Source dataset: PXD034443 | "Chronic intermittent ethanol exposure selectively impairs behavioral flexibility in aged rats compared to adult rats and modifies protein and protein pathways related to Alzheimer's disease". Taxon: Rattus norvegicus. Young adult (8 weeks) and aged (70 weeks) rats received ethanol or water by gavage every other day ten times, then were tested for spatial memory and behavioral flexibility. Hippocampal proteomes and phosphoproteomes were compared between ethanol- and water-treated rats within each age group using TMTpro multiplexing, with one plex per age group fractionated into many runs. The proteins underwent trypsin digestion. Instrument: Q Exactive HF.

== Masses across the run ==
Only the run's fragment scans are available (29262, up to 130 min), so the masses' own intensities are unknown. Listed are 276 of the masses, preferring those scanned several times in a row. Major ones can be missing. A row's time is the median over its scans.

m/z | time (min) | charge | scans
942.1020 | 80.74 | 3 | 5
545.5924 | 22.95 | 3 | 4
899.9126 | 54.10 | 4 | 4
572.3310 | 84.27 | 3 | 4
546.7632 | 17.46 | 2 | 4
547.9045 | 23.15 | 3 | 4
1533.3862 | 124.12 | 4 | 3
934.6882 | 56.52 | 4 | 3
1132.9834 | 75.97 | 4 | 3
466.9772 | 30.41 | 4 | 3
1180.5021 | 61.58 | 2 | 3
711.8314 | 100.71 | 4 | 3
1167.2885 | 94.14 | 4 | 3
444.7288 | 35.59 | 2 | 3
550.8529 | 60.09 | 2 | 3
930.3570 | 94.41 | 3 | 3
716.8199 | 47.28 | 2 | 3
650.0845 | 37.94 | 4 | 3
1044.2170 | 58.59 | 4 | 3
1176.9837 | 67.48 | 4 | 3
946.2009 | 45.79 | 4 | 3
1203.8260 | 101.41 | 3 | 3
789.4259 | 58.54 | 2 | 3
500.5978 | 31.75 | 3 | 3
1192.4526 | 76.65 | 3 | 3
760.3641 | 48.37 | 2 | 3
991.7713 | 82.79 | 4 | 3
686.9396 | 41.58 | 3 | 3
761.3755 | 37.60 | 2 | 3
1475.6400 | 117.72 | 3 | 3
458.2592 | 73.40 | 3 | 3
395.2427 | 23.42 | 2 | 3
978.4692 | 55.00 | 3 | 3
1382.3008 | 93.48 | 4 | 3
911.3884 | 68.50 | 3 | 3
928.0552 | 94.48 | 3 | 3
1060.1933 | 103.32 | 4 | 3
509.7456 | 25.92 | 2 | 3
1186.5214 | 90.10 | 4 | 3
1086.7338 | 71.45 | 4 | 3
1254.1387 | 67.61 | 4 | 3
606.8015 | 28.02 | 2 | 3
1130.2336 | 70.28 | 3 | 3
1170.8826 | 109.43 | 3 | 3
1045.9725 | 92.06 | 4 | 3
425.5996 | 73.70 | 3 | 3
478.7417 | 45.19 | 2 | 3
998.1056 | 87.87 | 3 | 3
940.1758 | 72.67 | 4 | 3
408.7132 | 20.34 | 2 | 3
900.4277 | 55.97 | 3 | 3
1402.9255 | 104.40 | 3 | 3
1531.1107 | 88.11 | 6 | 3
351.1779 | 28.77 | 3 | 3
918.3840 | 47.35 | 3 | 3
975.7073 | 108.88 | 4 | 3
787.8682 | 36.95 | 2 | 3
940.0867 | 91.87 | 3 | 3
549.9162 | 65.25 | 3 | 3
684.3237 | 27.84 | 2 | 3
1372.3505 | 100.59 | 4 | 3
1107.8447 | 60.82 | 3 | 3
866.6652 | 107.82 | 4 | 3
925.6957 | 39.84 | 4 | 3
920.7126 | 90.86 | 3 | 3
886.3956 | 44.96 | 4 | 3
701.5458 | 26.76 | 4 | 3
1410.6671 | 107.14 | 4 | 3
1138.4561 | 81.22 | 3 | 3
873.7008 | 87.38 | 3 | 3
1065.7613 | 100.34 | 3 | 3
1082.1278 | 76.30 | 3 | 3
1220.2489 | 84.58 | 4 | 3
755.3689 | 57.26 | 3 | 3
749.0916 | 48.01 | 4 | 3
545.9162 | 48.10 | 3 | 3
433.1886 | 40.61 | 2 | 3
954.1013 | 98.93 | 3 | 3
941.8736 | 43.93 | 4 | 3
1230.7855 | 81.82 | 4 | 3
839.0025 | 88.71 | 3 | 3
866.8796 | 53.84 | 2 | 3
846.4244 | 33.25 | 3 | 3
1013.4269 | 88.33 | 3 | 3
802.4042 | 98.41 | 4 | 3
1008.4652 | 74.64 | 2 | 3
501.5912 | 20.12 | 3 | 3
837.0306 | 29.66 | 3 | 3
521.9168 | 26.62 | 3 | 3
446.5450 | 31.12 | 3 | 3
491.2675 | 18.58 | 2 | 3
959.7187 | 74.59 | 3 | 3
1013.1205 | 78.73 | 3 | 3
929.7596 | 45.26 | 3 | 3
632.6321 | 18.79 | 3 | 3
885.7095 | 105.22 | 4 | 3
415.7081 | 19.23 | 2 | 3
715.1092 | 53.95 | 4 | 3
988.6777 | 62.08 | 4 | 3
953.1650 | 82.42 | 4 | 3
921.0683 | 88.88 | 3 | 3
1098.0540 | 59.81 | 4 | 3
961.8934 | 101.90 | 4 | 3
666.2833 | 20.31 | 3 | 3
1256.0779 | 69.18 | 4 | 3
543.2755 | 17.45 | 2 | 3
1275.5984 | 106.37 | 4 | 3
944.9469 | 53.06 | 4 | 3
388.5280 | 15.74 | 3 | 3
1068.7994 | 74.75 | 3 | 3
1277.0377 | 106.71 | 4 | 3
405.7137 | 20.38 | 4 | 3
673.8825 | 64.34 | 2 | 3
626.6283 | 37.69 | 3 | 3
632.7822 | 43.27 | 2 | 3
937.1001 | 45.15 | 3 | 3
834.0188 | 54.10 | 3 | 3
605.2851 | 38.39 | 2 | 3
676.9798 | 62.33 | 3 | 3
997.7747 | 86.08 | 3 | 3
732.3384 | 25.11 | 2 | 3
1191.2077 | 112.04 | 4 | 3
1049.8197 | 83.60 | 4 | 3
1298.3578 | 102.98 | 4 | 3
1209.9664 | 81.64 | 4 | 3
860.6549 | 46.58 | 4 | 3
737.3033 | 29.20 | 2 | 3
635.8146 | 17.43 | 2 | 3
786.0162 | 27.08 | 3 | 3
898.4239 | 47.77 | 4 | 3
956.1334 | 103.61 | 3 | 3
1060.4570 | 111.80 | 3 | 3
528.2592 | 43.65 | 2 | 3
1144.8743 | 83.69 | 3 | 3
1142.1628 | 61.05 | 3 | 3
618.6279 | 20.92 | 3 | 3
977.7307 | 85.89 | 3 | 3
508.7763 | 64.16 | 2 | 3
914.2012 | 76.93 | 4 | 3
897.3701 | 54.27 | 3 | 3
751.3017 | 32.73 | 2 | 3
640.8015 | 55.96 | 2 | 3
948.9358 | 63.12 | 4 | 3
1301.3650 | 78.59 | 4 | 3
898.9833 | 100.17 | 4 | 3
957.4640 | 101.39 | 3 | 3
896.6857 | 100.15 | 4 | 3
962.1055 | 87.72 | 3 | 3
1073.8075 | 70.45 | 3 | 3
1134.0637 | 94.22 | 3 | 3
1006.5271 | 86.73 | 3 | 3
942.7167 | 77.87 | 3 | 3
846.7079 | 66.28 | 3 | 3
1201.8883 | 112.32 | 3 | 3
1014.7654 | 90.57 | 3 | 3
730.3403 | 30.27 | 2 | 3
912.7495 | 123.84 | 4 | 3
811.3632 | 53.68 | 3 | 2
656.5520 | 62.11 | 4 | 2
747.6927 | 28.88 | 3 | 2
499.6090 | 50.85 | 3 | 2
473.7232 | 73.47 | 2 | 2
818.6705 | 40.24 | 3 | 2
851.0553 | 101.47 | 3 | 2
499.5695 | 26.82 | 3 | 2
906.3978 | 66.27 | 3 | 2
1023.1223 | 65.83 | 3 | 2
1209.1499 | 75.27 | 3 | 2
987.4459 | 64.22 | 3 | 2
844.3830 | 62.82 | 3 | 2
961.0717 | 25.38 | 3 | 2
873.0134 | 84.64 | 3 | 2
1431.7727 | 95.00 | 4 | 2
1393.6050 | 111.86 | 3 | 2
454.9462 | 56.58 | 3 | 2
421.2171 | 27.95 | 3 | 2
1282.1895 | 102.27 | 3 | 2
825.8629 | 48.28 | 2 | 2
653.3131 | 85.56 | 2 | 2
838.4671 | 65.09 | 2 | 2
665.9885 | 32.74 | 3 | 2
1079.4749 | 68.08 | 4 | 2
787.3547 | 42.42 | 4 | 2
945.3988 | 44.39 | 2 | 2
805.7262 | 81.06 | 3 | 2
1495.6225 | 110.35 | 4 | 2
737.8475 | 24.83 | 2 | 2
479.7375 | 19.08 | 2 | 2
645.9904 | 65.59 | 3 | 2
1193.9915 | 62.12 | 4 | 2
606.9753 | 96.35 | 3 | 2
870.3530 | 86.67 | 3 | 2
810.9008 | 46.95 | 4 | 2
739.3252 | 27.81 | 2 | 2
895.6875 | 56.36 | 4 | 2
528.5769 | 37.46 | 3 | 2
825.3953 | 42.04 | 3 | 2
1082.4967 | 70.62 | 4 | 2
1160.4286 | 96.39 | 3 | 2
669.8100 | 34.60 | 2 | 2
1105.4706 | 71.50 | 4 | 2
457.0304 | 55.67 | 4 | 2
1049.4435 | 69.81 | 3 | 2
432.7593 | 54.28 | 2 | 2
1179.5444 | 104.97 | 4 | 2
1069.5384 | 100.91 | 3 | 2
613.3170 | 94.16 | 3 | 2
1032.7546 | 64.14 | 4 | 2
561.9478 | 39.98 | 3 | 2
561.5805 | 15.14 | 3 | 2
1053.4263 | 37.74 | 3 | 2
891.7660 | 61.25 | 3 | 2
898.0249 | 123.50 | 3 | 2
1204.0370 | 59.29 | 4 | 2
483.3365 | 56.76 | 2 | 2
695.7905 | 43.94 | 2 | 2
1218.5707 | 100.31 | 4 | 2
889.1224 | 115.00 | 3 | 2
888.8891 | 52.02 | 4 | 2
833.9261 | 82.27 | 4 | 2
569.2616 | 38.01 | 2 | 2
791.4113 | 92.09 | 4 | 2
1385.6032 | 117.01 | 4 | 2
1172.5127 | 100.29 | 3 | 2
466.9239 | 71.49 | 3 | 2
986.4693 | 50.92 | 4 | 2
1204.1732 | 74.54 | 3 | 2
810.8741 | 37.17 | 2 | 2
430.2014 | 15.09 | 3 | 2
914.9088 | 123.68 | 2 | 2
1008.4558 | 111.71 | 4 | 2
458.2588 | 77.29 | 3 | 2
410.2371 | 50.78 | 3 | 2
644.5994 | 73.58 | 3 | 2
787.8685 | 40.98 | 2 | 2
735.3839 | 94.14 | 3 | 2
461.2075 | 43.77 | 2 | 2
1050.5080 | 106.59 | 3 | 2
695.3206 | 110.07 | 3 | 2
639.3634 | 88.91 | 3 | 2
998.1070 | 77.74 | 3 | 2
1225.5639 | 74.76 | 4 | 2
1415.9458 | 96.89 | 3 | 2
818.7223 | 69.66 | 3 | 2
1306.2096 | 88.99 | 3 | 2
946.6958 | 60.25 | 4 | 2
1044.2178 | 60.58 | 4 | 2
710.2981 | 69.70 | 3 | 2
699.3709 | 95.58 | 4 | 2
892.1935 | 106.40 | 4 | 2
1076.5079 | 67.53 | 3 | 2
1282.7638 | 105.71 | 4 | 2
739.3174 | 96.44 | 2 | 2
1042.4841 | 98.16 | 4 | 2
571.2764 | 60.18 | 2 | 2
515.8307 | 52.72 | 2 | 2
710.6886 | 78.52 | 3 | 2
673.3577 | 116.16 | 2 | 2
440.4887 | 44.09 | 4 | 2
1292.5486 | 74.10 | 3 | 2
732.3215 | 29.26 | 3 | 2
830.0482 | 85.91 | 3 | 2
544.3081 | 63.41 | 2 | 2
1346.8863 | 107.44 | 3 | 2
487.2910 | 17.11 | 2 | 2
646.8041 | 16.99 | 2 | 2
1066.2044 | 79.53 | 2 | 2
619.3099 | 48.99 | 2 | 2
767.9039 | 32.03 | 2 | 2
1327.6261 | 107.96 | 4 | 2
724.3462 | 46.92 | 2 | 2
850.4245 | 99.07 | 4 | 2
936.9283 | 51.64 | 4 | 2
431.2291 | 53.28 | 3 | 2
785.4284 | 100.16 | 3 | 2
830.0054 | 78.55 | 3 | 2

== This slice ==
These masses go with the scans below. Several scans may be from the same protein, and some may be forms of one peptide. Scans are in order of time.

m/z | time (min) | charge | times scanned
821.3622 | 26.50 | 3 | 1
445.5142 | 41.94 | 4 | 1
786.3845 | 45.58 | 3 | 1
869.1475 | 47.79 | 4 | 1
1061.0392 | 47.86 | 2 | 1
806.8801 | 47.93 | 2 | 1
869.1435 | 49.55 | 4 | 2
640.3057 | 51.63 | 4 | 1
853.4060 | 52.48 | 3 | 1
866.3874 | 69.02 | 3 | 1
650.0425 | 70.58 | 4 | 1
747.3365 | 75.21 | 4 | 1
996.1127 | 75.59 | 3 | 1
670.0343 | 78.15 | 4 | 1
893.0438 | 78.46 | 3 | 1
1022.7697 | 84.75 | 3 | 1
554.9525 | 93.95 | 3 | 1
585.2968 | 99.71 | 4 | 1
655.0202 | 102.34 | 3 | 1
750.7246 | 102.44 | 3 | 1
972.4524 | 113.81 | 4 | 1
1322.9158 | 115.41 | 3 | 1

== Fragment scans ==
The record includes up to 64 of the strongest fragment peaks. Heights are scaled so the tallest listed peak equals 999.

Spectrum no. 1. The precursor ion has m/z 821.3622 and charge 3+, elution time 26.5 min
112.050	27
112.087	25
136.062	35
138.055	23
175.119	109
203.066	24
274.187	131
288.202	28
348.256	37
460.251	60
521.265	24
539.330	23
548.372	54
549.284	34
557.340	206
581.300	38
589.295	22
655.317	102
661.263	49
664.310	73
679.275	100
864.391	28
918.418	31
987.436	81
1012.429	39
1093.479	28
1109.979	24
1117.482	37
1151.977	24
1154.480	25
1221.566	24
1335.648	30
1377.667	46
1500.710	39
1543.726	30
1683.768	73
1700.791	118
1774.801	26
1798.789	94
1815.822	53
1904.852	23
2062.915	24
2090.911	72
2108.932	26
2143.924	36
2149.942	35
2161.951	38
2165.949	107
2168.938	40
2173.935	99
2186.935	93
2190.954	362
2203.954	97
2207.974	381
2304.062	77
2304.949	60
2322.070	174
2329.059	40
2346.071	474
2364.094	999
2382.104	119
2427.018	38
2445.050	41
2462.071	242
Suggested sequence: (+304.21)-EDDAESGGRRS(+79.97)EAEEGEVR
Probability: 95%
From: Band 4.1-like protein 1 (Epb41l1, Q9WTP0)
Ion assignments: 112.09 Imm-R-NH3, 175.12 y1, 274.19 y2, 460.25 y4, 549.28 b2, 589.30 y5, 664.31 b3, 864.39 b5, 918.42 y8, 987.44 y9-H3PO4, 1221.57 b9, 1377.67 b10, 1500.71 y14-H3PO4, 1700.79 y16-H3PO4, 1815.82 y17-H3PO4, 1904.85 b15-H3PO4, 2090.91 b17-H3PO4, 2462.07 p

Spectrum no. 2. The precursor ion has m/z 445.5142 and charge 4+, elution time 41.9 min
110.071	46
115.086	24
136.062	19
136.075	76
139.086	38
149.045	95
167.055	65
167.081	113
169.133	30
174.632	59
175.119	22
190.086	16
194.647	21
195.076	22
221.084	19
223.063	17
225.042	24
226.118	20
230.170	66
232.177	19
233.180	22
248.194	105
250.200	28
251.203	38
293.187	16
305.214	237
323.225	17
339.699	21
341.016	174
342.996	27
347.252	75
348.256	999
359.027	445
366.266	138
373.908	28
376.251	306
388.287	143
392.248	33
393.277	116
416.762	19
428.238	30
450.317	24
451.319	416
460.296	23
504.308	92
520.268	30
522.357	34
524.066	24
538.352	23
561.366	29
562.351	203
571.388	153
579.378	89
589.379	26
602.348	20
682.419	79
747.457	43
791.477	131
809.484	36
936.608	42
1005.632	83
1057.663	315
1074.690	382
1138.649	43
Suggested sequence: (+304.21)-AQK(+304.21)S(+79.97)PQK(+304.21)
Probability: 99%
From: Band 4.1-like protein 1 (Epb41l1, Q9WTP0)
Ion assignments: 305.21 intact tag, 348.26 a1, 376.25 b1, 451.32 y1, 460.30 b3-NH3 2+, 504.31 b2, 561.37 y2-H2O, 562.35 y2-NH3, 579.38 y2, 589.38 y5-H3PO4 2+, 936.61 b3, 1005.63 b4-H3PO4

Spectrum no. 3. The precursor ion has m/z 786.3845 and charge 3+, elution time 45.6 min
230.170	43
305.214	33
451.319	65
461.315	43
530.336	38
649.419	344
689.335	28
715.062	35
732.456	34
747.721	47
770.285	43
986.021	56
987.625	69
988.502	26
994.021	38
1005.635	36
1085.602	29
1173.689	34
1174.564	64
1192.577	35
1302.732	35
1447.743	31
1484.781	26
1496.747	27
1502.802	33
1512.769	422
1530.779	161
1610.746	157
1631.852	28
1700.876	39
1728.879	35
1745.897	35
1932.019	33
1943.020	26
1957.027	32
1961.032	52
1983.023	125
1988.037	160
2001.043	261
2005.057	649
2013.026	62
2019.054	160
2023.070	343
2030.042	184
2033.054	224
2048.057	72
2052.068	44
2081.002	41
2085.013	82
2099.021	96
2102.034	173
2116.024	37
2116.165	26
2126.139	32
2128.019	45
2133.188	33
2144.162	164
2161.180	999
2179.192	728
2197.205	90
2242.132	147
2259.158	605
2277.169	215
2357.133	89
Suggested sequence: (+304.21)-RS(+79.97)EAEEGEVRT(+79.97)PTK(+304.21)
Probability: 90%
From: Band 4.1-like protein 1 (Epb41l1, Q9WTP0)
Ion assignments: 305.21 intact tag, 451.32 y1, 461.32 b1, 530.34 b2-H3PO4, 649.42 y3, 732.46 y4-H3PO4, 987.63 y6-H3PO4, 988.50 b6-H3PO4, 1085.60 y6, 1173.69 y8-H3PO4, 1174.56 b8-H3PO4, 1302.73 y9-H3PO4, 1502.80 y11-H3PO4, 1610.75 b11-H3PO4, 1631.85 y12-H3PO4, 2357.13 p

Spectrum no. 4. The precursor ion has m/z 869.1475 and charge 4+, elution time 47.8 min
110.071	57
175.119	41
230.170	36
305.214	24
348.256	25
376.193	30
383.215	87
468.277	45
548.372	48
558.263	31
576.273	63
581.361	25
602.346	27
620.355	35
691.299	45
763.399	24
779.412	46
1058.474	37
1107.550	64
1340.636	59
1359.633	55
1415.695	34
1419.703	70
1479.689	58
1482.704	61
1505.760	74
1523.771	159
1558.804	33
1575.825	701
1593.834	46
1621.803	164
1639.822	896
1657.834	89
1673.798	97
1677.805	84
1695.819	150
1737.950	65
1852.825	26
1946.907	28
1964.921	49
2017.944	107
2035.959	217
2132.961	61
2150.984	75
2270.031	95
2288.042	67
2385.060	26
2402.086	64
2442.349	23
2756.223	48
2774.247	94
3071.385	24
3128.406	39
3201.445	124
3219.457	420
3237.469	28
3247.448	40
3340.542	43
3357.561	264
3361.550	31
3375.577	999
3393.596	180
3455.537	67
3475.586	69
Suggested sequence: (+304.21)-S(+79.97)LDGVSENHDAGPDGDK(+304.21)REDDAESGGR
Probability: 70%
Could also be: (+304.21)-SLDGVS(+79.97)ENHDAGPDGDK(+304.21)REDDAESGGR (prob. 15%)
From: a variant or close relative of Band 4.1-like protein 1 (Epb41l1, Q9WTP0)
Ion assignments, taking the likeliest candidate: 110.07 Imm-H, 175.12 y1, 305.21 intact tag, 376.19 y4, 558.26 y6-H2O, 576.27 y6, 602.35 b3-H3PO4, 691.30 y7, 1340.64 b10-H3PO4, 1505.76 y11-H2O, 1523.77 y11, 1677.81 y13-H2O, 1695.82 y13, 1852.83 b16-H3PO4, 1946.91 y16-H2O, 1964.92 y16, 2017.94 y17-H2O, 2035.96 y17, 2132.96 y18-H2O, 2150.98 y18, 2270.03 y19-H2O, 2288.04 y19, 2385.06 y20-NH3, 2402.09 y20, 2756.22 y24-H2O, 2774.25 y24

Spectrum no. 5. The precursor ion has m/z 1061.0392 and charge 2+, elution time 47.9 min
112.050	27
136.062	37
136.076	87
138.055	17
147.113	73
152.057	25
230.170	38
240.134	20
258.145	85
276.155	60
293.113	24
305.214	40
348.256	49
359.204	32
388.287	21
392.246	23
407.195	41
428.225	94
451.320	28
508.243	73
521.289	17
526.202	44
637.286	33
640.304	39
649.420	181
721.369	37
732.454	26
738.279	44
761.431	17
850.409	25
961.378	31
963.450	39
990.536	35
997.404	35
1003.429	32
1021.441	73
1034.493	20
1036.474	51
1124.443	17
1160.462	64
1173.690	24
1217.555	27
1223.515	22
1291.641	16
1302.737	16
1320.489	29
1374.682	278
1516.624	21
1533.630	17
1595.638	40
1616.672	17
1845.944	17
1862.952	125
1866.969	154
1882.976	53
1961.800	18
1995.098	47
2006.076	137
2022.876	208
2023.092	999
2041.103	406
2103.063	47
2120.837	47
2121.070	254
Suggested sequence: (+304.21)-SEAEEGEVRT(+79.97)PTK(+304.21)
Probability: 99%
From: Band 4.1-like protein 1 (Epb41l1, Q9WTP0)
Ion assignments: 305.21 intact tag, 392.25 b1, 451.32 y1, 521.29 b2, 649.42 y3, 721.37 b4, 732.45 y4-H3PO4, 850.41 b5, 1036.47 b7, 1173.69 y8-H3PO4, 1291.64 b9, 1302.74 y9-H3PO4, 1374.68 b10-H3PO4, 2121.07 p

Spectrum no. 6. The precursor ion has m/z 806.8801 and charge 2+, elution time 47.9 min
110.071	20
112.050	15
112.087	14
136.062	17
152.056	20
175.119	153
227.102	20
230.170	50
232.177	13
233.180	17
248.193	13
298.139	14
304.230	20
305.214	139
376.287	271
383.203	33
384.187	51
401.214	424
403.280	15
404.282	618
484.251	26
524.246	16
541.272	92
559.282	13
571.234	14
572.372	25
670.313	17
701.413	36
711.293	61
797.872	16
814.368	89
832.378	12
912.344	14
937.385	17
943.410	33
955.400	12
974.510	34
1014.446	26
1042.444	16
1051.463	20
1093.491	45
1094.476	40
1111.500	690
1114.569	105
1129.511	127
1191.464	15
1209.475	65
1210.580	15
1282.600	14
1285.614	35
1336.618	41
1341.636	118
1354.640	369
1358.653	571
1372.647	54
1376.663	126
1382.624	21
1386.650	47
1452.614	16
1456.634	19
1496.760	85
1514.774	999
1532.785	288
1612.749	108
Suggested sequence: (+304.21)-VPAEGSEGT(+79.97)PER
Probability: 99%
From: Ectopic P-granules 5 autophagy tethering factor (Epg5, A0A0G2JZ84)
Ion assignments: 112.09 Imm-R-NH3, 175.12 y1, 227.10 internal-PE, 298.14 internal-PAE, 305.21 intact tag, 376.29 a1, 383.20 y3-H2O, 384.19 y3-NH3, 401.21 y3, 404.28 b1, 484.25 y4-H3PO4, 541.27 y5-H3PO4, 571.23 internal-PAEGSE, 572.37 b3, 670.31 y6-H3PO4, 701.41 b4, 797.87 p-H2O 2+, 814.37 y8-H3PO4, 912.34 y8, 943.41 y9-H3PO4, 974.51 b7, 1014.45 y10-H3PO4, 1111.50 y11-H3PO4, 1114.57 b9-H3PO4, 1191.46 y11-H2O, 1209.48 y11, 1612.75 p

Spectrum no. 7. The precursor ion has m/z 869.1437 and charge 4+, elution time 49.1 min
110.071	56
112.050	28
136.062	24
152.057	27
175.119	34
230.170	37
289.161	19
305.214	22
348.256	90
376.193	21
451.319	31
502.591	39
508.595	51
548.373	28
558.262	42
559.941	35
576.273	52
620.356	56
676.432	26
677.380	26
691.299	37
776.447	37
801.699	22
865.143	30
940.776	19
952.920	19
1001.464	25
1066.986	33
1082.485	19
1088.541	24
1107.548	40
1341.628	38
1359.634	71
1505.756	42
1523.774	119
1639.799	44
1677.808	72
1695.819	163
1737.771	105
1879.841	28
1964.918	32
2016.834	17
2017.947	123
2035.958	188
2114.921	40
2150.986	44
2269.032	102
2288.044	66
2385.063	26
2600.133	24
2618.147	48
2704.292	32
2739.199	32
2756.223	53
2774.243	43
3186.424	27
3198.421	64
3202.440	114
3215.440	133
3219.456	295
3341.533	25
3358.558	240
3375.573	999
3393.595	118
Suggested sequence: (+304.21)-SLDGVS(+79.97)ENHDAGPDGDK(+304.21)REDDAESGGR
Probability: 99%
From: a variant or close relative of Band 4.1-like protein 1 (Epb41l1, Q9WTP0)
Ion assignments: 110.07 Imm-H, 175.12 y1, 289.16 y3, 305.21 intact tag, 376.19 y4, 508.60 y11 3+, 558.26 y6-H2O, 576.27 y6, 620.36 b3, 677.38 b4, 691.30 y7, 776.45 b5, 1066.99 y18-H2O 2+, 1505.76 y11-H2O, 1523.77 y11, 1677.81 y13-H2O, 1695.82 y13, 1964.92 y16, 2017.95 y17-H2O, 2035.96 y17, 2150.99 y18, 2288.04 y19, 2385.06 y20-NH3, 2600.13 y22-H3PO4, 2756.22 y24-H3PO4

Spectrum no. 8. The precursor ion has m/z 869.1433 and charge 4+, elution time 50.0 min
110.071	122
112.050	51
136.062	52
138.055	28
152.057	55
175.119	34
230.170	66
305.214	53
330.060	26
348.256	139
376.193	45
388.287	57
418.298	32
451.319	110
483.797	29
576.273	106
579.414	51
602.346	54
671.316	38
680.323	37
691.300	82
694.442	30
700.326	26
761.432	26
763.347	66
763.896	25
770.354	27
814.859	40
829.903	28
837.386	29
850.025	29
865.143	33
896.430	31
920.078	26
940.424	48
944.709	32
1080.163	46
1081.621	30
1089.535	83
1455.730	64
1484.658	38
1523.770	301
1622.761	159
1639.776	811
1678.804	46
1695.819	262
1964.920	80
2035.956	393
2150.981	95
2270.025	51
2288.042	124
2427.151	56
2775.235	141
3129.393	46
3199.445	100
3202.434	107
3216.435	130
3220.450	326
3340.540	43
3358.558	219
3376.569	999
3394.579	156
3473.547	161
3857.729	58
The same precursor as scan 7. A modification may sit on another residue here, which would move the fragments between the two sites. The peaks in common include that scan's y6, y7, y11, y13, y16, y17, y18 and y19.
Suggested sequence: (+304.21)-S(+79.97)LDGVSENHDAGPDGDK(+304.21)REDDAESGGR
Probability: 90%
From: a variant or close relative of Band 4.1-like protein 1 (Epb41l1, Q9WTP0)
Ion assignments: 110.07 Imm-H, 175.12 y1, 305.21 intact tag, 376.19 y4, 576.27 y6, 602.35 b3-H3PO4, 691.30 y7, 700.33 b3, 763.35 y19 3+, 1523.77 y11, 1678.80 y13-NH3, 1695.82 y13, 1964.92 y16, 2035.96 y17, 2150.98 y18, 2270.03 y19-H2O, 2288.04 y19, 3473.55 p

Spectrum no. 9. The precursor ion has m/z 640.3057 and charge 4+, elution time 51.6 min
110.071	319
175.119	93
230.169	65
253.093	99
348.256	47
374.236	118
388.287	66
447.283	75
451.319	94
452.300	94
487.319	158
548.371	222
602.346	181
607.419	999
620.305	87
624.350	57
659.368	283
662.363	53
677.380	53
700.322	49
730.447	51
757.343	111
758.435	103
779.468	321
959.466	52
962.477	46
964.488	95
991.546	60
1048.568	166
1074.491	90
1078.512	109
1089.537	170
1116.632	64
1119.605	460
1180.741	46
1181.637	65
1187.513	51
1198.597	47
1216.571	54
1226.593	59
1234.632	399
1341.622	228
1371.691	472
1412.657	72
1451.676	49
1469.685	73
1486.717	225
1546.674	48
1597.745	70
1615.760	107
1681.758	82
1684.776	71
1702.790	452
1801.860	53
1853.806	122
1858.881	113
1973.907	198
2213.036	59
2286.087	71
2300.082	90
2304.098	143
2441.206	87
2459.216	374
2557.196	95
Suggested sequence: (+304.21)-SLDGVS(+79.97)EN(+0.98)HDAGPDGDK(+304.21)R
Probability: 90%
From: a variant or close relative of Band 4.1-like protein 1 (Epb41l1, Q9WTP0)
Ion assignments: 110.07 Imm-H, 175.12 y1, 253.09 internal-N(+0.98)H, 487.32 b2-H2O, 602.35 b3-H2O, 607.42 y2, 659.37 b4-H2O, 677.38 b4, 758.44 b5-H2O, 779.47 y4, 991.55 y6, 1048.57 y7, 1089.54 b8-H3PO4, 1119.61 y8, 1187.51 b8, 1226.59 b9-H3PO4, 1234.63 y9, 1341.62 b10-H3PO4, 1371.69 y10, 1412.66 b11-H3PO4, 1469.69 b12-H3PO4, 1486.72 y11, 1597.75 y12-H2O, 1615.76 y12, 1681.76 b14-H3PO4, 1684.78 y13-H3PO4, 1853.81 b16-H3PO4

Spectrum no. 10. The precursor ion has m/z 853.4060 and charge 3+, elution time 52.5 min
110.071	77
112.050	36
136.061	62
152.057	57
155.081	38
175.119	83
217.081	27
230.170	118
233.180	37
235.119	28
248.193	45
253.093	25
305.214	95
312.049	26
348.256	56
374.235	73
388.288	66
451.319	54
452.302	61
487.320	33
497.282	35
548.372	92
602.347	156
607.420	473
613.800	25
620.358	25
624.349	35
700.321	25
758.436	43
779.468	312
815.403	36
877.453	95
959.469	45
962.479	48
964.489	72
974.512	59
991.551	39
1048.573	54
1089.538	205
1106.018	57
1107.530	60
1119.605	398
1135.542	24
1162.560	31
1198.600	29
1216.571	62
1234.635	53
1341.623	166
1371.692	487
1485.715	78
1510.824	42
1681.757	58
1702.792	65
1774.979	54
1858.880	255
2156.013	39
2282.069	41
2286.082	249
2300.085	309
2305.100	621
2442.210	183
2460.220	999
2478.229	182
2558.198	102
Same neutral mass as scan 9, at another charge. The peaks in common include that scan's y1, y2, y4, y6, y7, y8, y9 and y10.
Suggested sequence: (+304.21)-SLDGVS(+79.97)EN(+0.98)HDAGPDGDK(+304.21)R
Probability: 85%
From: a variant or close relative of Band 4.1-like protein 1 (Epb41l1, Q9WTP0)
Ion assignments: 110.07 Imm-H, 155.08 internal-GP, 175.12 y1, 253.09 internal-N(+0.98)H, 305.21 intact tag, 487.32 b2-H2O, 602.35 b3-H2O, 607.42 y2, 613.80 b9-H3PO4 2+, 620.36 b3, 758.44 b5-H2O, 779.47 y4, 974.51 b7-H3PO4, 991.55 y6, 1048.57 y7, 1089.54 b8-H3PO4, 1119.61 y8, 1234.64 y9, 1341.62 b10-H3PO4, 1371.69 y10, 1681.76 b14-H3PO4, 2558.20 p

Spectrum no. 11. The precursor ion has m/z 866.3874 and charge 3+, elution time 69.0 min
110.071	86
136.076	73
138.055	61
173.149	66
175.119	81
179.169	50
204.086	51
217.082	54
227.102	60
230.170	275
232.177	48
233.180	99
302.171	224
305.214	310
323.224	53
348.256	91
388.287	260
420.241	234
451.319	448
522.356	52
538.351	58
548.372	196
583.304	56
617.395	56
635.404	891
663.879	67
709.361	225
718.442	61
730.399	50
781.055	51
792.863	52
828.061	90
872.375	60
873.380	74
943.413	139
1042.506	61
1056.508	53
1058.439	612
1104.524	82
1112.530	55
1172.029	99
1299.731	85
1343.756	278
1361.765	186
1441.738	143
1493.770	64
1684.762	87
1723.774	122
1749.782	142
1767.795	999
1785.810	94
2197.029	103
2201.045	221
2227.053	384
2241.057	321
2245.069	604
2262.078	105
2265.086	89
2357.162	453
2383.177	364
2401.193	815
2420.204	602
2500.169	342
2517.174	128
Suggested sequence: (+304.21)-DYC(+57.02)EADGLS(+79.97)ERTT(+79.97)PSK(+304.21)
Probability: 60%
Could also be: (+304.21)-DYC(+57.02)EADGLSERT(+79.97)T(+79.97)PSK(+304.21) (prob. 35%); (+304.21)-DYC(+57.02)EADGLS(+79.97)ERT(+79.97)TPSK(+304.21) (prob. 5%)
From: Band 4.1-like protein 1 (Epb41l1, Q9WTP0)
Ion assignments, taking the likeliest candidate: 136.08 Imm-Y, 305.21 intact tag, 420.24 b1, 451.32 y1, 538.35 y2, 583.30 b2, 617.40 y3-H2O, 635.40 y3, 718.44 y4-H3PO4, 872.38 b4, 943.41 b5, 1058.44 b6, 1441.74 y10-H3PO4

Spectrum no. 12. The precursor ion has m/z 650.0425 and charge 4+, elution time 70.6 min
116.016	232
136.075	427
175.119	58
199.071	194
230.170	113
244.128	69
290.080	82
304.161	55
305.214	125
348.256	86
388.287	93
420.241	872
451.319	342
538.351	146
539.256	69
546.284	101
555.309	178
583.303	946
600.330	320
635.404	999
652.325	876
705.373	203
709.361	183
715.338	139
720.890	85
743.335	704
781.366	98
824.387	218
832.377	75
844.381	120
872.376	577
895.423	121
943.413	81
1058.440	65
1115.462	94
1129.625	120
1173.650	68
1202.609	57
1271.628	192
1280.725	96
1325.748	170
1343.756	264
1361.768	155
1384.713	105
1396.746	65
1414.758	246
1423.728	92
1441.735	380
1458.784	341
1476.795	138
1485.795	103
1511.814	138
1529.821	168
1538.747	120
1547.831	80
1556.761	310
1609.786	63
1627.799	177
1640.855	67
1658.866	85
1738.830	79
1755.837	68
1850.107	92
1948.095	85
Suggested sequence: (+304.21)-DYC(+57.02)EADGLS(+79.97)ERTT(+79.97)PSK(+304.21)
Probability: 65%
Could also be: (+304.21)-DYC(+57.02)EADGLSERT(+79.97)T(+79.97)PSK(+304.21) (prob. 20%); (+304.21)-DYC(+57.02)EADGLS(+79.97)ERT(+79.97)TPSK(+304.21) (prob. 15%)
From: Band 4.1-like protein 1 (Epb41l1, Q9WTP0)
Ion assignments, taking the likeliest candidate: 136.08 Imm-Y, 290.08 internal-C(+57.02)E, 305.21 intact tag, 420.24 b1, 451.32 y1, 538.35 y2, 555.31 a2, 583.30 b2, 635.40 y3, 715.34 a3, 743.34 b3, 844.38 a4, 872.38 b4, 943.41 b5, 1058.44 b6, 1115.46 b7, 1202.61 y7, 1271.63 y8-H3PO4, 1384.71 y9-H3PO4, 1441.74 y10-H3PO4, 1556.76 y11-H3PO4, 1627.80 y12-H3PO4

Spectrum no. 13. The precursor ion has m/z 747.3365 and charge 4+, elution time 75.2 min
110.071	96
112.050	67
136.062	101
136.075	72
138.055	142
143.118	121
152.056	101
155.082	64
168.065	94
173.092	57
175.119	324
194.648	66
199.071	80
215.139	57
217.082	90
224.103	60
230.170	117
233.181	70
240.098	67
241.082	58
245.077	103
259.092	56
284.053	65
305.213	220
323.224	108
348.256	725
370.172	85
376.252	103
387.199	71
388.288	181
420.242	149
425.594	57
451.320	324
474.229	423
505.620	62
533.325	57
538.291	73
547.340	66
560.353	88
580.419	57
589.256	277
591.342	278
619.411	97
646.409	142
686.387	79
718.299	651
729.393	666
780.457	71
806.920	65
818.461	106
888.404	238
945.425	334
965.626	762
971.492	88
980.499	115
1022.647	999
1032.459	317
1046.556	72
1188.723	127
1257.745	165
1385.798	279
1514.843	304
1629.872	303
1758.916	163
Suggested sequence: (+304.21)-DLK(+304.21)GPS(+79.97)S(+79.97)QEDESGGIEDSPDR
Probability: 98%
From: Band 4.1-like protein 1 (Epb41l1, Q9WTP0)
Ion assignments: 155.08 internal-GP, 175.12 y1, 199.07 internal-ES-H2O, 217.08 internal-ES, 245.08 internal-ED, 305.21 intact tag, 370.17 y3-NH3, 387.20 y3, 420.24 b1, 474.23 y4, 533.33 b2, 560.35 b5 2+, 589.26 y5, 718.30 y6, 806.92 b9-H3PO4 2+, 888.40 y8, 945.43 y9, 965.63 b3, 1022.65 b4, 1032.46 y10, 1188.72 b6-H3PO4

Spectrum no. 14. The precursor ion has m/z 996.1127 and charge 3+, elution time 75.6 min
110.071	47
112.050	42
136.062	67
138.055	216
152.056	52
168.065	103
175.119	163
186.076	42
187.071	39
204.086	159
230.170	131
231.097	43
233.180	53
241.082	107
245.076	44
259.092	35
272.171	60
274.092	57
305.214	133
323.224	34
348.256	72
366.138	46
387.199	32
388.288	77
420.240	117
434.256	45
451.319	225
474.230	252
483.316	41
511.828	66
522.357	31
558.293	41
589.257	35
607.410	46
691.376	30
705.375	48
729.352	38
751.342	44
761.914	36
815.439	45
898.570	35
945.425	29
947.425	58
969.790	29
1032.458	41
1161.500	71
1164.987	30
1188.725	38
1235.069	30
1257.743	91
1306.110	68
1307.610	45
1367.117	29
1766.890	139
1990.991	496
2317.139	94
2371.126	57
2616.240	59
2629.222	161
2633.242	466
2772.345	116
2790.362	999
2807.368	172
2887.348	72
Same neutral mass as scan 13, in a different charge state and at about the same time. Recurring here: scan 13's b1, y1, y3, y4, y5, y9 and y10.
Suggested sequence: (+304.21)-DLK(+304.21)GPS(+79.97)S(+79.97)QEDESGGIEDSPDR
Probability: 90%
From: Band 4.1-like protein 1 (Epb41l1, Q9WTP0)
Ion assignments: 175.12 y1, 305.21 intact tag, 387.20 y3, 420.24 b1, 474.23 y4, 483.32 b3 2+, 511.83 b4 2+, 589.26 y5, 945.43 y9, 1032.46 y10, 1161.50 y11, 1188.73 b6-H3PO4

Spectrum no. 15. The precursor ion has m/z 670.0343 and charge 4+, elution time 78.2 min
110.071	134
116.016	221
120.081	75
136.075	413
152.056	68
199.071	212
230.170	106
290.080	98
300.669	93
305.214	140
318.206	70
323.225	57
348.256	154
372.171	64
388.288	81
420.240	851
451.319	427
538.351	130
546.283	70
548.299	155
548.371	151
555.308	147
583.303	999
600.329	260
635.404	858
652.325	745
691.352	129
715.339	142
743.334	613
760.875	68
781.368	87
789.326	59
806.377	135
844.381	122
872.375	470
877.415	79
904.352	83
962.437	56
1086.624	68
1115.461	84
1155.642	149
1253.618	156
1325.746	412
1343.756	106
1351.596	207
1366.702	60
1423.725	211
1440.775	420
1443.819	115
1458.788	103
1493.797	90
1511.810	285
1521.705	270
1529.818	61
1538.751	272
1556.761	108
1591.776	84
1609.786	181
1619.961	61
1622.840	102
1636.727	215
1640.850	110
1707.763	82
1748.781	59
Suggested sequence: (+304.21)-DYC(+57.02)EADGLS(+79.97)ERT(+79.97)T(+79.97)PSK(+304.21)
Probability: 95%
From: Band 4.1-like protein 1 (Epb41l1, Q9WTP0)
Ion assignments: 136.08 Imm-Y, 290.08 internal-C(+57.02)E, 305.21 intact tag, 318.21 y3 2+, 420.24 b1, 451.32 y1, 538.35 y2, 555.31 a2, 583.30 b2, 635.40 y3, 715.34 a3, 743.33 b3, 844.38 a4, 872.38 b4, 1115.46 b7, 1351.60 y8-H3PO4, 1521.71 y10-H3PO4, 1636.73 y11-H3PO4, 1707.76 y12-H3PO4

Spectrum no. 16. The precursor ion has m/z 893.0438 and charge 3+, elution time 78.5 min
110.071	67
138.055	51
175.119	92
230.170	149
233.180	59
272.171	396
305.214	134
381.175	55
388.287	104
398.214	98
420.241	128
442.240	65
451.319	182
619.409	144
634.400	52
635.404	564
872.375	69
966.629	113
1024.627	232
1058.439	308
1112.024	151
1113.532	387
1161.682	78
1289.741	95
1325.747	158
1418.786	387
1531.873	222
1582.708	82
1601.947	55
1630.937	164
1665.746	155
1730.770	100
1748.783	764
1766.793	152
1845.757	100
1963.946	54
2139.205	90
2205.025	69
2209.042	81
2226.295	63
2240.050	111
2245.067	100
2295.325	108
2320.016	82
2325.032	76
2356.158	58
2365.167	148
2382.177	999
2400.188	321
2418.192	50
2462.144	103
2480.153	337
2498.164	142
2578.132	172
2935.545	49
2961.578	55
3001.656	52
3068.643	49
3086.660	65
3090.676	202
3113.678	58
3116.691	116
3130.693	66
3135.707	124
The same neutral mass as scan 15, in a different charge state and at about the same time. Shared peaks include scan 15's b1, b4, y1 and y3.
Suggested sequence: (+304.21)-DYC(+57.02)EADGLS(+79.97)ERT(+79.97)T(+79.97)PSK(+304.21)
Probability: 75%
From: Band 4.1-like protein 1 (Epb41l1, Q9WTP0), if the peptide is right
Ion assignments: 305.21 intact tag, 420.24 b1, 451.32 y1, 635.40 y3, 872.38 b4, 1058.44 b6, 1582.71 b11-H3PO4

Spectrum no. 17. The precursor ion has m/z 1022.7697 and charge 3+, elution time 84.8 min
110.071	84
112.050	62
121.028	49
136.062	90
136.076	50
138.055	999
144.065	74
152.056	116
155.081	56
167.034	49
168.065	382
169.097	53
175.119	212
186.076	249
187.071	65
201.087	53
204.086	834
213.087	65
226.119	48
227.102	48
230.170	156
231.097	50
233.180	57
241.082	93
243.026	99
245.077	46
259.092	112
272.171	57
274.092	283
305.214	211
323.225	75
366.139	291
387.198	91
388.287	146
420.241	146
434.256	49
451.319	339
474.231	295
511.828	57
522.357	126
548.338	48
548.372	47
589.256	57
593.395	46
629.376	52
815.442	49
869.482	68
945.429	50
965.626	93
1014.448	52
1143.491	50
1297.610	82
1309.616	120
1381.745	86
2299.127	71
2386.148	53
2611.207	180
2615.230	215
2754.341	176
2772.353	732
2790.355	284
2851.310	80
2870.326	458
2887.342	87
Against scan 13, the neutral mass is about 79.97 Da heavier. Recurring here: that scan's b1, b3, y1, y3, y4, y5 and y9.
Suggested sequence: (+304.21)-DLK(+304.21)GPS(+79.97)S(+79.97)QEDES(+79.97)GGIEDSPDR
Probability: 80%
From: Band 4.1-like protein 1 (Epb41l1, Q9WTP0), if the peptide is right
Ion assignments: 175.12 y1, 305.21 intact tag, 387.20 y3, 420.24 b1, 474.23 y4, 511.83 b4 2+, 589.26 y5, 945.43 y9, 965.63 b3, 1014.45 y10-H3PO4, 1143.49 y11-H3PO4

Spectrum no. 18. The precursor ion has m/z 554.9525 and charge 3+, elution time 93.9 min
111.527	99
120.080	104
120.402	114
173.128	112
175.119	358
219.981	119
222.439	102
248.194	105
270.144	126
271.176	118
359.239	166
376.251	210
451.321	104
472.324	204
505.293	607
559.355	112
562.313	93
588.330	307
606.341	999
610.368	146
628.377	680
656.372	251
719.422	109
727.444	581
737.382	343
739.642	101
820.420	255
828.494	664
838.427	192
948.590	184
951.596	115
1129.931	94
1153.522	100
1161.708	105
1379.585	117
Suggested sequence: (+304.21)-AETMTVS(+79.97)SLAIR
Probability: 95%
From: Band 4.1-like protein 1 (Epb41l1, Q9WTP0)
Ion assignments: 175.12 y1, 271.18 y2-NH3, 359.24 y3, 376.25 b1, 472.32 y4, 505.29 b2, 559.36 y5, 588.33 b3-H2O, 606.34 b3, 628.38 y6-H3PO4, 727.44 y7-H3PO4, 737.38 b4, 820.42 b5-H2O, 828.49 y8-H3PO4, 838.43 b5

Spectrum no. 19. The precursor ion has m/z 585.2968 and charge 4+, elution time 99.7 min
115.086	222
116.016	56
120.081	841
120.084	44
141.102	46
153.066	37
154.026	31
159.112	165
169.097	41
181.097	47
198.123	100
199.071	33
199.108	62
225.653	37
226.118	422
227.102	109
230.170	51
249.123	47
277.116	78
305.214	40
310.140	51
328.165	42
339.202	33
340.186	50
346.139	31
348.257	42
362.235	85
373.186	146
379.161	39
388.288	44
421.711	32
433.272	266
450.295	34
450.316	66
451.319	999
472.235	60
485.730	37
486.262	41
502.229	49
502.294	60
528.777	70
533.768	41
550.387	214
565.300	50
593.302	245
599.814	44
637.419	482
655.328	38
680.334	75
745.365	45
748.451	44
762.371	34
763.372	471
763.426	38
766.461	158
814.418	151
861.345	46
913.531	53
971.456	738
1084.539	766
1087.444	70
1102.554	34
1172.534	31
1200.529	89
Suggested sequence: (+304.21)-GAC(+57.02)ST(+79.97)PELPQFESVK(+304.21)
Probability: 95%
From: Band 4.1-like protein 1 (Epb41l1, Q9WTP0)
Ion assignments: 120.08 Imm-F, 198.12 internal-PQ-CO, 199.11 internal-PE-CO, 226.12 internal-PQ, 227.10 internal-PE, 249.12 internal-FE-CO, 277.12 internal-FE, 305.21 intact tag, 339.20 internal-LPQ, 340.19 internal-PEL, 362.24 b1, 373.19 internal-PQF, 433.27 b2, 451.32 y1, 502.23 internal-PQFE, 550.39 y2, 565.30 internal-PELPQ, 593.30 b3, 637.42 y3, 680.33 b4, 748.45 y4-H2O, 763.37 b5-H3PO4, 766.46 y4, 861.35 b5, 913.53 y5, 1087.44 b7, 1102.55 b8-H3PO4, 1172.53 a8, 1200.53 b8

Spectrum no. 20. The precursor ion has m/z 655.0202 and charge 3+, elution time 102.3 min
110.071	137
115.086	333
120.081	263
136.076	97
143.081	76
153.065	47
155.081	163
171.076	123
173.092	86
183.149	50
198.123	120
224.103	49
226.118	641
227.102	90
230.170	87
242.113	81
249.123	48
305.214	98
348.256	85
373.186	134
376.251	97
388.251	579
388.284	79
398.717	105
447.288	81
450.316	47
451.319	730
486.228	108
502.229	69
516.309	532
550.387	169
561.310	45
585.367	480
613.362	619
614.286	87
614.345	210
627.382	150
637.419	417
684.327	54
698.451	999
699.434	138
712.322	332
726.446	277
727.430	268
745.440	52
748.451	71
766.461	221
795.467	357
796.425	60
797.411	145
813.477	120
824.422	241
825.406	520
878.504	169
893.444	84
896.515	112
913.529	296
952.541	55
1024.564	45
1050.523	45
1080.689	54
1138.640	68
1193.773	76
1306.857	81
Against scan 19, the neutral mass is about 375.12 Da lighter. Shared peaks include that scan's y1, y2, y3, y4 and y5. Moved by the same mass: that scan's b5 to 486.23 (b1 here), b7 to 712.32 (b3 here), b8 to 825.41 (b4 here).
Suggested sequence: (+304.21)-T(+79.97)PELPQFESVK(+304.21)
Probability: 99%
From: Band 4.1-like protein 1 (Epb41l1, Q9WTP0)
Ion assignments: 120.08 Imm-F, 305.21 intact tag, 373.19 internal-PQF, 451.32 y1, 486.23 b1, 502.23 internal-PQFE, 550.39 y2, 561.31 y7-NH3 2+, 614.35 b3-H3PO4, 637.42 y3, 684.33 a3, 712.32 b3, 727.43 b4-H3PO4, 748.45 y4-H2O, 766.46 y4, 797.41 a4, 825.41 b4, 913.53 y5, 952.54 b6-H3PO4, 1024.56 y6-NH3, 1050.52 b6, 1138.64 y7

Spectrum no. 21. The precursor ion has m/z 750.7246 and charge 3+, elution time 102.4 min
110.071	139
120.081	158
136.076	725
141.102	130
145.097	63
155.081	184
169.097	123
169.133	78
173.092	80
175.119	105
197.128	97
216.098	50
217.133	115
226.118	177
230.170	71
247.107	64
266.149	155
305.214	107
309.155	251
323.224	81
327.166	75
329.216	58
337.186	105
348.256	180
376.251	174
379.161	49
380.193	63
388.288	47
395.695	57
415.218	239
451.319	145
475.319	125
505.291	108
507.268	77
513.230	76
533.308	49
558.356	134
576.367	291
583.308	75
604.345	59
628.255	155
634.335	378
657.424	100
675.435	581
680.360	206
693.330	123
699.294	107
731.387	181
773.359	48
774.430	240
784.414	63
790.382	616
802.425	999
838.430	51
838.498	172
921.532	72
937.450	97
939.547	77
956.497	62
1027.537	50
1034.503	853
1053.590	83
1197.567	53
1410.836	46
Suggested sequence: (+304.21)-AVTVYTNYPFPGEAFNR
Probability: 99%
From: Glycogen debranching enzyme (Agl, A6HVA9)
Ion assignments: 120.08 Imm-F, 136.08 Imm-Y, 155.08 internal-PG, 175.12 y1, 216.10 internal-TN, 305.21 intact tag, 348.26 a1, 376.25 b1, 379.16 internal-YTN, 395.70 y7 2+, 475.32 b2, 507.27 y4, 558.36 b3-H2O, 576.37 b3, 657.42 b4-H2O, 675.44 b4, 693.33 y6, 773.36 y7-NH3, 790.38 y7, 838.50 b5, 921.53 b6-H2O, 937.45 y8, 939.55 b6, 1034.50 y9, 1053.59 b7, 1197.57 y10

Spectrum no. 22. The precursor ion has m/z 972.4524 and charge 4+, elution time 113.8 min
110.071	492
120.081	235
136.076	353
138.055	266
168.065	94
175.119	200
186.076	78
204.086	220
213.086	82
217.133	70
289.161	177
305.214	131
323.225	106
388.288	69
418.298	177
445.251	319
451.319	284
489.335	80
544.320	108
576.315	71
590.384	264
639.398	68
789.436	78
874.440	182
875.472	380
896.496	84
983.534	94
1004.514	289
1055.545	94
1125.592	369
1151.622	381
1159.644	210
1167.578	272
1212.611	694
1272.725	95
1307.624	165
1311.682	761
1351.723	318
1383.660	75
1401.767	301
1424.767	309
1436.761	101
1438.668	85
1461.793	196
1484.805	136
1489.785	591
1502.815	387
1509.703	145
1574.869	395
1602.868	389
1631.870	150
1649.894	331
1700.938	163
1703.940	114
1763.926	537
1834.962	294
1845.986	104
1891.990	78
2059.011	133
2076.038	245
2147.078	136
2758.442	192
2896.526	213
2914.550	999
Suggested sequence: (+304.21)-ERPPFIDLETFNAGS(+79.97)DAGSDSEYESPFVGVGGR
Probability: 45%
Could also be: (+304.21)-ERPPFIDLETFNAGSDAGS(+79.97)DSEYESPFVGVGGR (prob. 45%); (+304.21)-ERPPFIDLETFNAGSDAGSDS(+79.97)EYESPFVGVGGR (prob. 10%)
From: Zinc transporter ZIP3 (Slc39a3, Q5U1X7)
Ion assignments, taking the likeliest candidate: 120.08 Imm-F, 136.08 Imm-Y, 175.12 y1, 289.16 y3, 305.21 intact tag, 445.25 y5, 544.32 y6, 875.47 y9, 1004.51 y10, 1159.64 b7, 1167.58 y11, 1272.73 b8, 1383.66 y13, 1401.77 b9, 1484.81 b10-H2O, 1502.82 b10, 1631.87 b11-H2O, 1649.89 b11, 1763.93 b12, 1834.96 b13, 1891.99 b14, 2076.04 b16-H3PO4, 2147.08 b17-H3PO4

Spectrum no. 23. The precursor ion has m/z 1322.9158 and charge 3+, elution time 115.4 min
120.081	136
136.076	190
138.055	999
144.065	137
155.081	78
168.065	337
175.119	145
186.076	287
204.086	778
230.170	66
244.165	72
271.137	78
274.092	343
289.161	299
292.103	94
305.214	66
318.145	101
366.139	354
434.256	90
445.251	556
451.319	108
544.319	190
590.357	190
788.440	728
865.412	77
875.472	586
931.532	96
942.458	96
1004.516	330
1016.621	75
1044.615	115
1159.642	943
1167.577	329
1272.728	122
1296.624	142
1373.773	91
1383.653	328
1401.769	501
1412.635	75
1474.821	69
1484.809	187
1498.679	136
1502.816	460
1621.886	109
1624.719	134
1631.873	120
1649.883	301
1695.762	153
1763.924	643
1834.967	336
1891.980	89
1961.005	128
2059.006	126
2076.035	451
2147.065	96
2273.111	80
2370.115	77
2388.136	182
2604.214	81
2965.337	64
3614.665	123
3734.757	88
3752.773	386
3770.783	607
Suggested sequence: (+304.21)-ERPPFIDLETFNAGS(+79.97)DAGS(+79.97)DSEYESPFVGVGGR
Probability: 99%
From: Zinc transporter ZIP3 (Slc39a3, Q5U1X7)
Ion assignments: 120.08 Imm-F, 136.08 Imm-Y, 175.12 y1, 289.16 y3, 305.21 intact tag, 434.26 b1, 445.25 y5, 544.32 y6, 590.36 b2, 788.44 y8, 875.47 y9, 931.53 b5, 1004.52 y10, 1016.62 a6, 1044.62 b6, 1159.64 b7, 1167.58 y11, 1272.73 b8, 1296.62 y12, 1373.77 a9, 1383.65 y13, 1401.77 b9, 1474.82 a10, 1484.81 b10-H2O, 1498.68 y14, 1502.82 b10, 1621.89 a11, 1624.72 y16-H3PO4, 1631.87 b11-H2O, 1649.88 b11, 1695.76 y17-H3PO4, 1763.92 b12, 1834.97 b13, 1891.98 b14, 1961.01 b15-H3PO4, 2076.04 b16-H3PO4, 2147.07 b17-H3PO4

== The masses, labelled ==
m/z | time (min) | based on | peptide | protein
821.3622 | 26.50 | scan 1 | (+304.21)-EDDAESGGRRS(+79.97)EAEEGEVR | Epb41l1
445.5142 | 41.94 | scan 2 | (+304.21)-AQK(+304.21)S(+79.97)PQK(+304.21) | Epb41l1
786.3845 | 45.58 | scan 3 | (+304.21)-RS(+79.97)EAEEGEVRT(+79.97)PTK(+304.21) | Epb41l1
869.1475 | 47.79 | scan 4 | (+304.21)-S(+79.97)LDGVSENHDAGPDGDK(+304.21)REDDAESGGR (site uncertain) | a variant or close relative of Epb41l1
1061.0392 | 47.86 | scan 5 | (+304.21)-SEAEEGEVRT(+79.97)PTK(+304.21) | Epb41l1
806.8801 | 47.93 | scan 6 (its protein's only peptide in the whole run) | (+304.21)-VPAEGSEGT(+79.97)PER | Epg5 (rests on one peptide)
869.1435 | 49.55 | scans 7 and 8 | (+304.21)-SLDGVS(+79.97)ENHDAGPDGDK(+304.21)REDDAESGGR | a variant or close relative of Epb41l1
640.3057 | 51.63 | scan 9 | (+304.21)-SLDGVS(+79.97)EN(+0.98)HDAGPDGDK(+304.21)R | a variant or close relative of Epb41l1
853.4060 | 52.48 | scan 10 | (+304.21)-SLDGVS(+79.97)EN(+0.98)HDAGPDGDK(+304.21)R | a variant or close relative of Epb41l1
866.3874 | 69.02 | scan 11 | (+304.21)-DYC(+57.02)EADGLS(+79.97)ERTT(+79.97)PSK(+304.21) (site uncertain) | Epb41l1
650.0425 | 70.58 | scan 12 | (+304.21)-DYC(+57.02)EADGLS(+79.97)ERTT(+79.97)PSK(+304.21) (site uncertain) | Epb41l1
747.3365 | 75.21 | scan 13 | (+304.21)-DLK(+304.21)GPS(+79.97)S(+79.97)QEDESGGIEDSPDR | Epb41l1
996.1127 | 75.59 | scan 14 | (+304.21)-DLK(+304.21)GPS(+79.97)S(+79.97)QEDESGGIEDSPDR | Epb41l1
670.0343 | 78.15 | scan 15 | (+304.21)-DYC(+57.02)EADGLS(+79.97)ERT(+79.97)T(+79.97)PSK(+304.21) | Epb41l1
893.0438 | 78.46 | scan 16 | (+304.21)-DYC(+57.02)EADGLS(+79.97)ERT(+79.97)T(+79.97)PSK(+304.21) (uncertain) | Epb41l1, if the peptide is right
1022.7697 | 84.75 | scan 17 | (+304.21)-DLK(+304.21)GPS(+79.97)S(+79.97)QEDES(+79.97)GGIEDSPDR (uncertain) | Epb41l1, if the peptide is right
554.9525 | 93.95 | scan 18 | (+304.21)-AETMTVS(+79.97)SLAIR | Epb41l1
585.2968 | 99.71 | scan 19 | (+304.21)-GAC(+57.02)ST(+79.97)PELPQFESVK(+304.21) | Epb41l1
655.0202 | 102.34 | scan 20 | (+304.21)-T(+79.97)PELPQFESVK(+304.21) | Epb41l1
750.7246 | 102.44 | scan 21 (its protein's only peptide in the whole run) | (+304.21)-AVTVYTNYPFPGEAFNR | Agl (rests on one peptide)
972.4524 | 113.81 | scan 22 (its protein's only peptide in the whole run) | (+304.21)-ERPPFIDLETFNAGS(+79.97)DAGSDSEYESPFVGVGGR (site uncertain) | Slc39a3 (rests on one peptide)
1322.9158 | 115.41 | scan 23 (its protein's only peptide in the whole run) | (+304.21)-ERPPFIDLETFNAGS(+79.97)DAGS(+79.97)DSEYESPFVGVGGR | Slc39a3 (rests on one peptide)

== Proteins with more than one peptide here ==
- Scans 1, 2, 3, 4, 5, 7, 8, 9, 10, 11, 12, 13, 14, 15, 18, 19 and 20: 11 peptides of Band 4.1-like protein 1 (Epb41l1, Q9WTP0) or of its close relatives. Scans 16 and 17 may belong here too.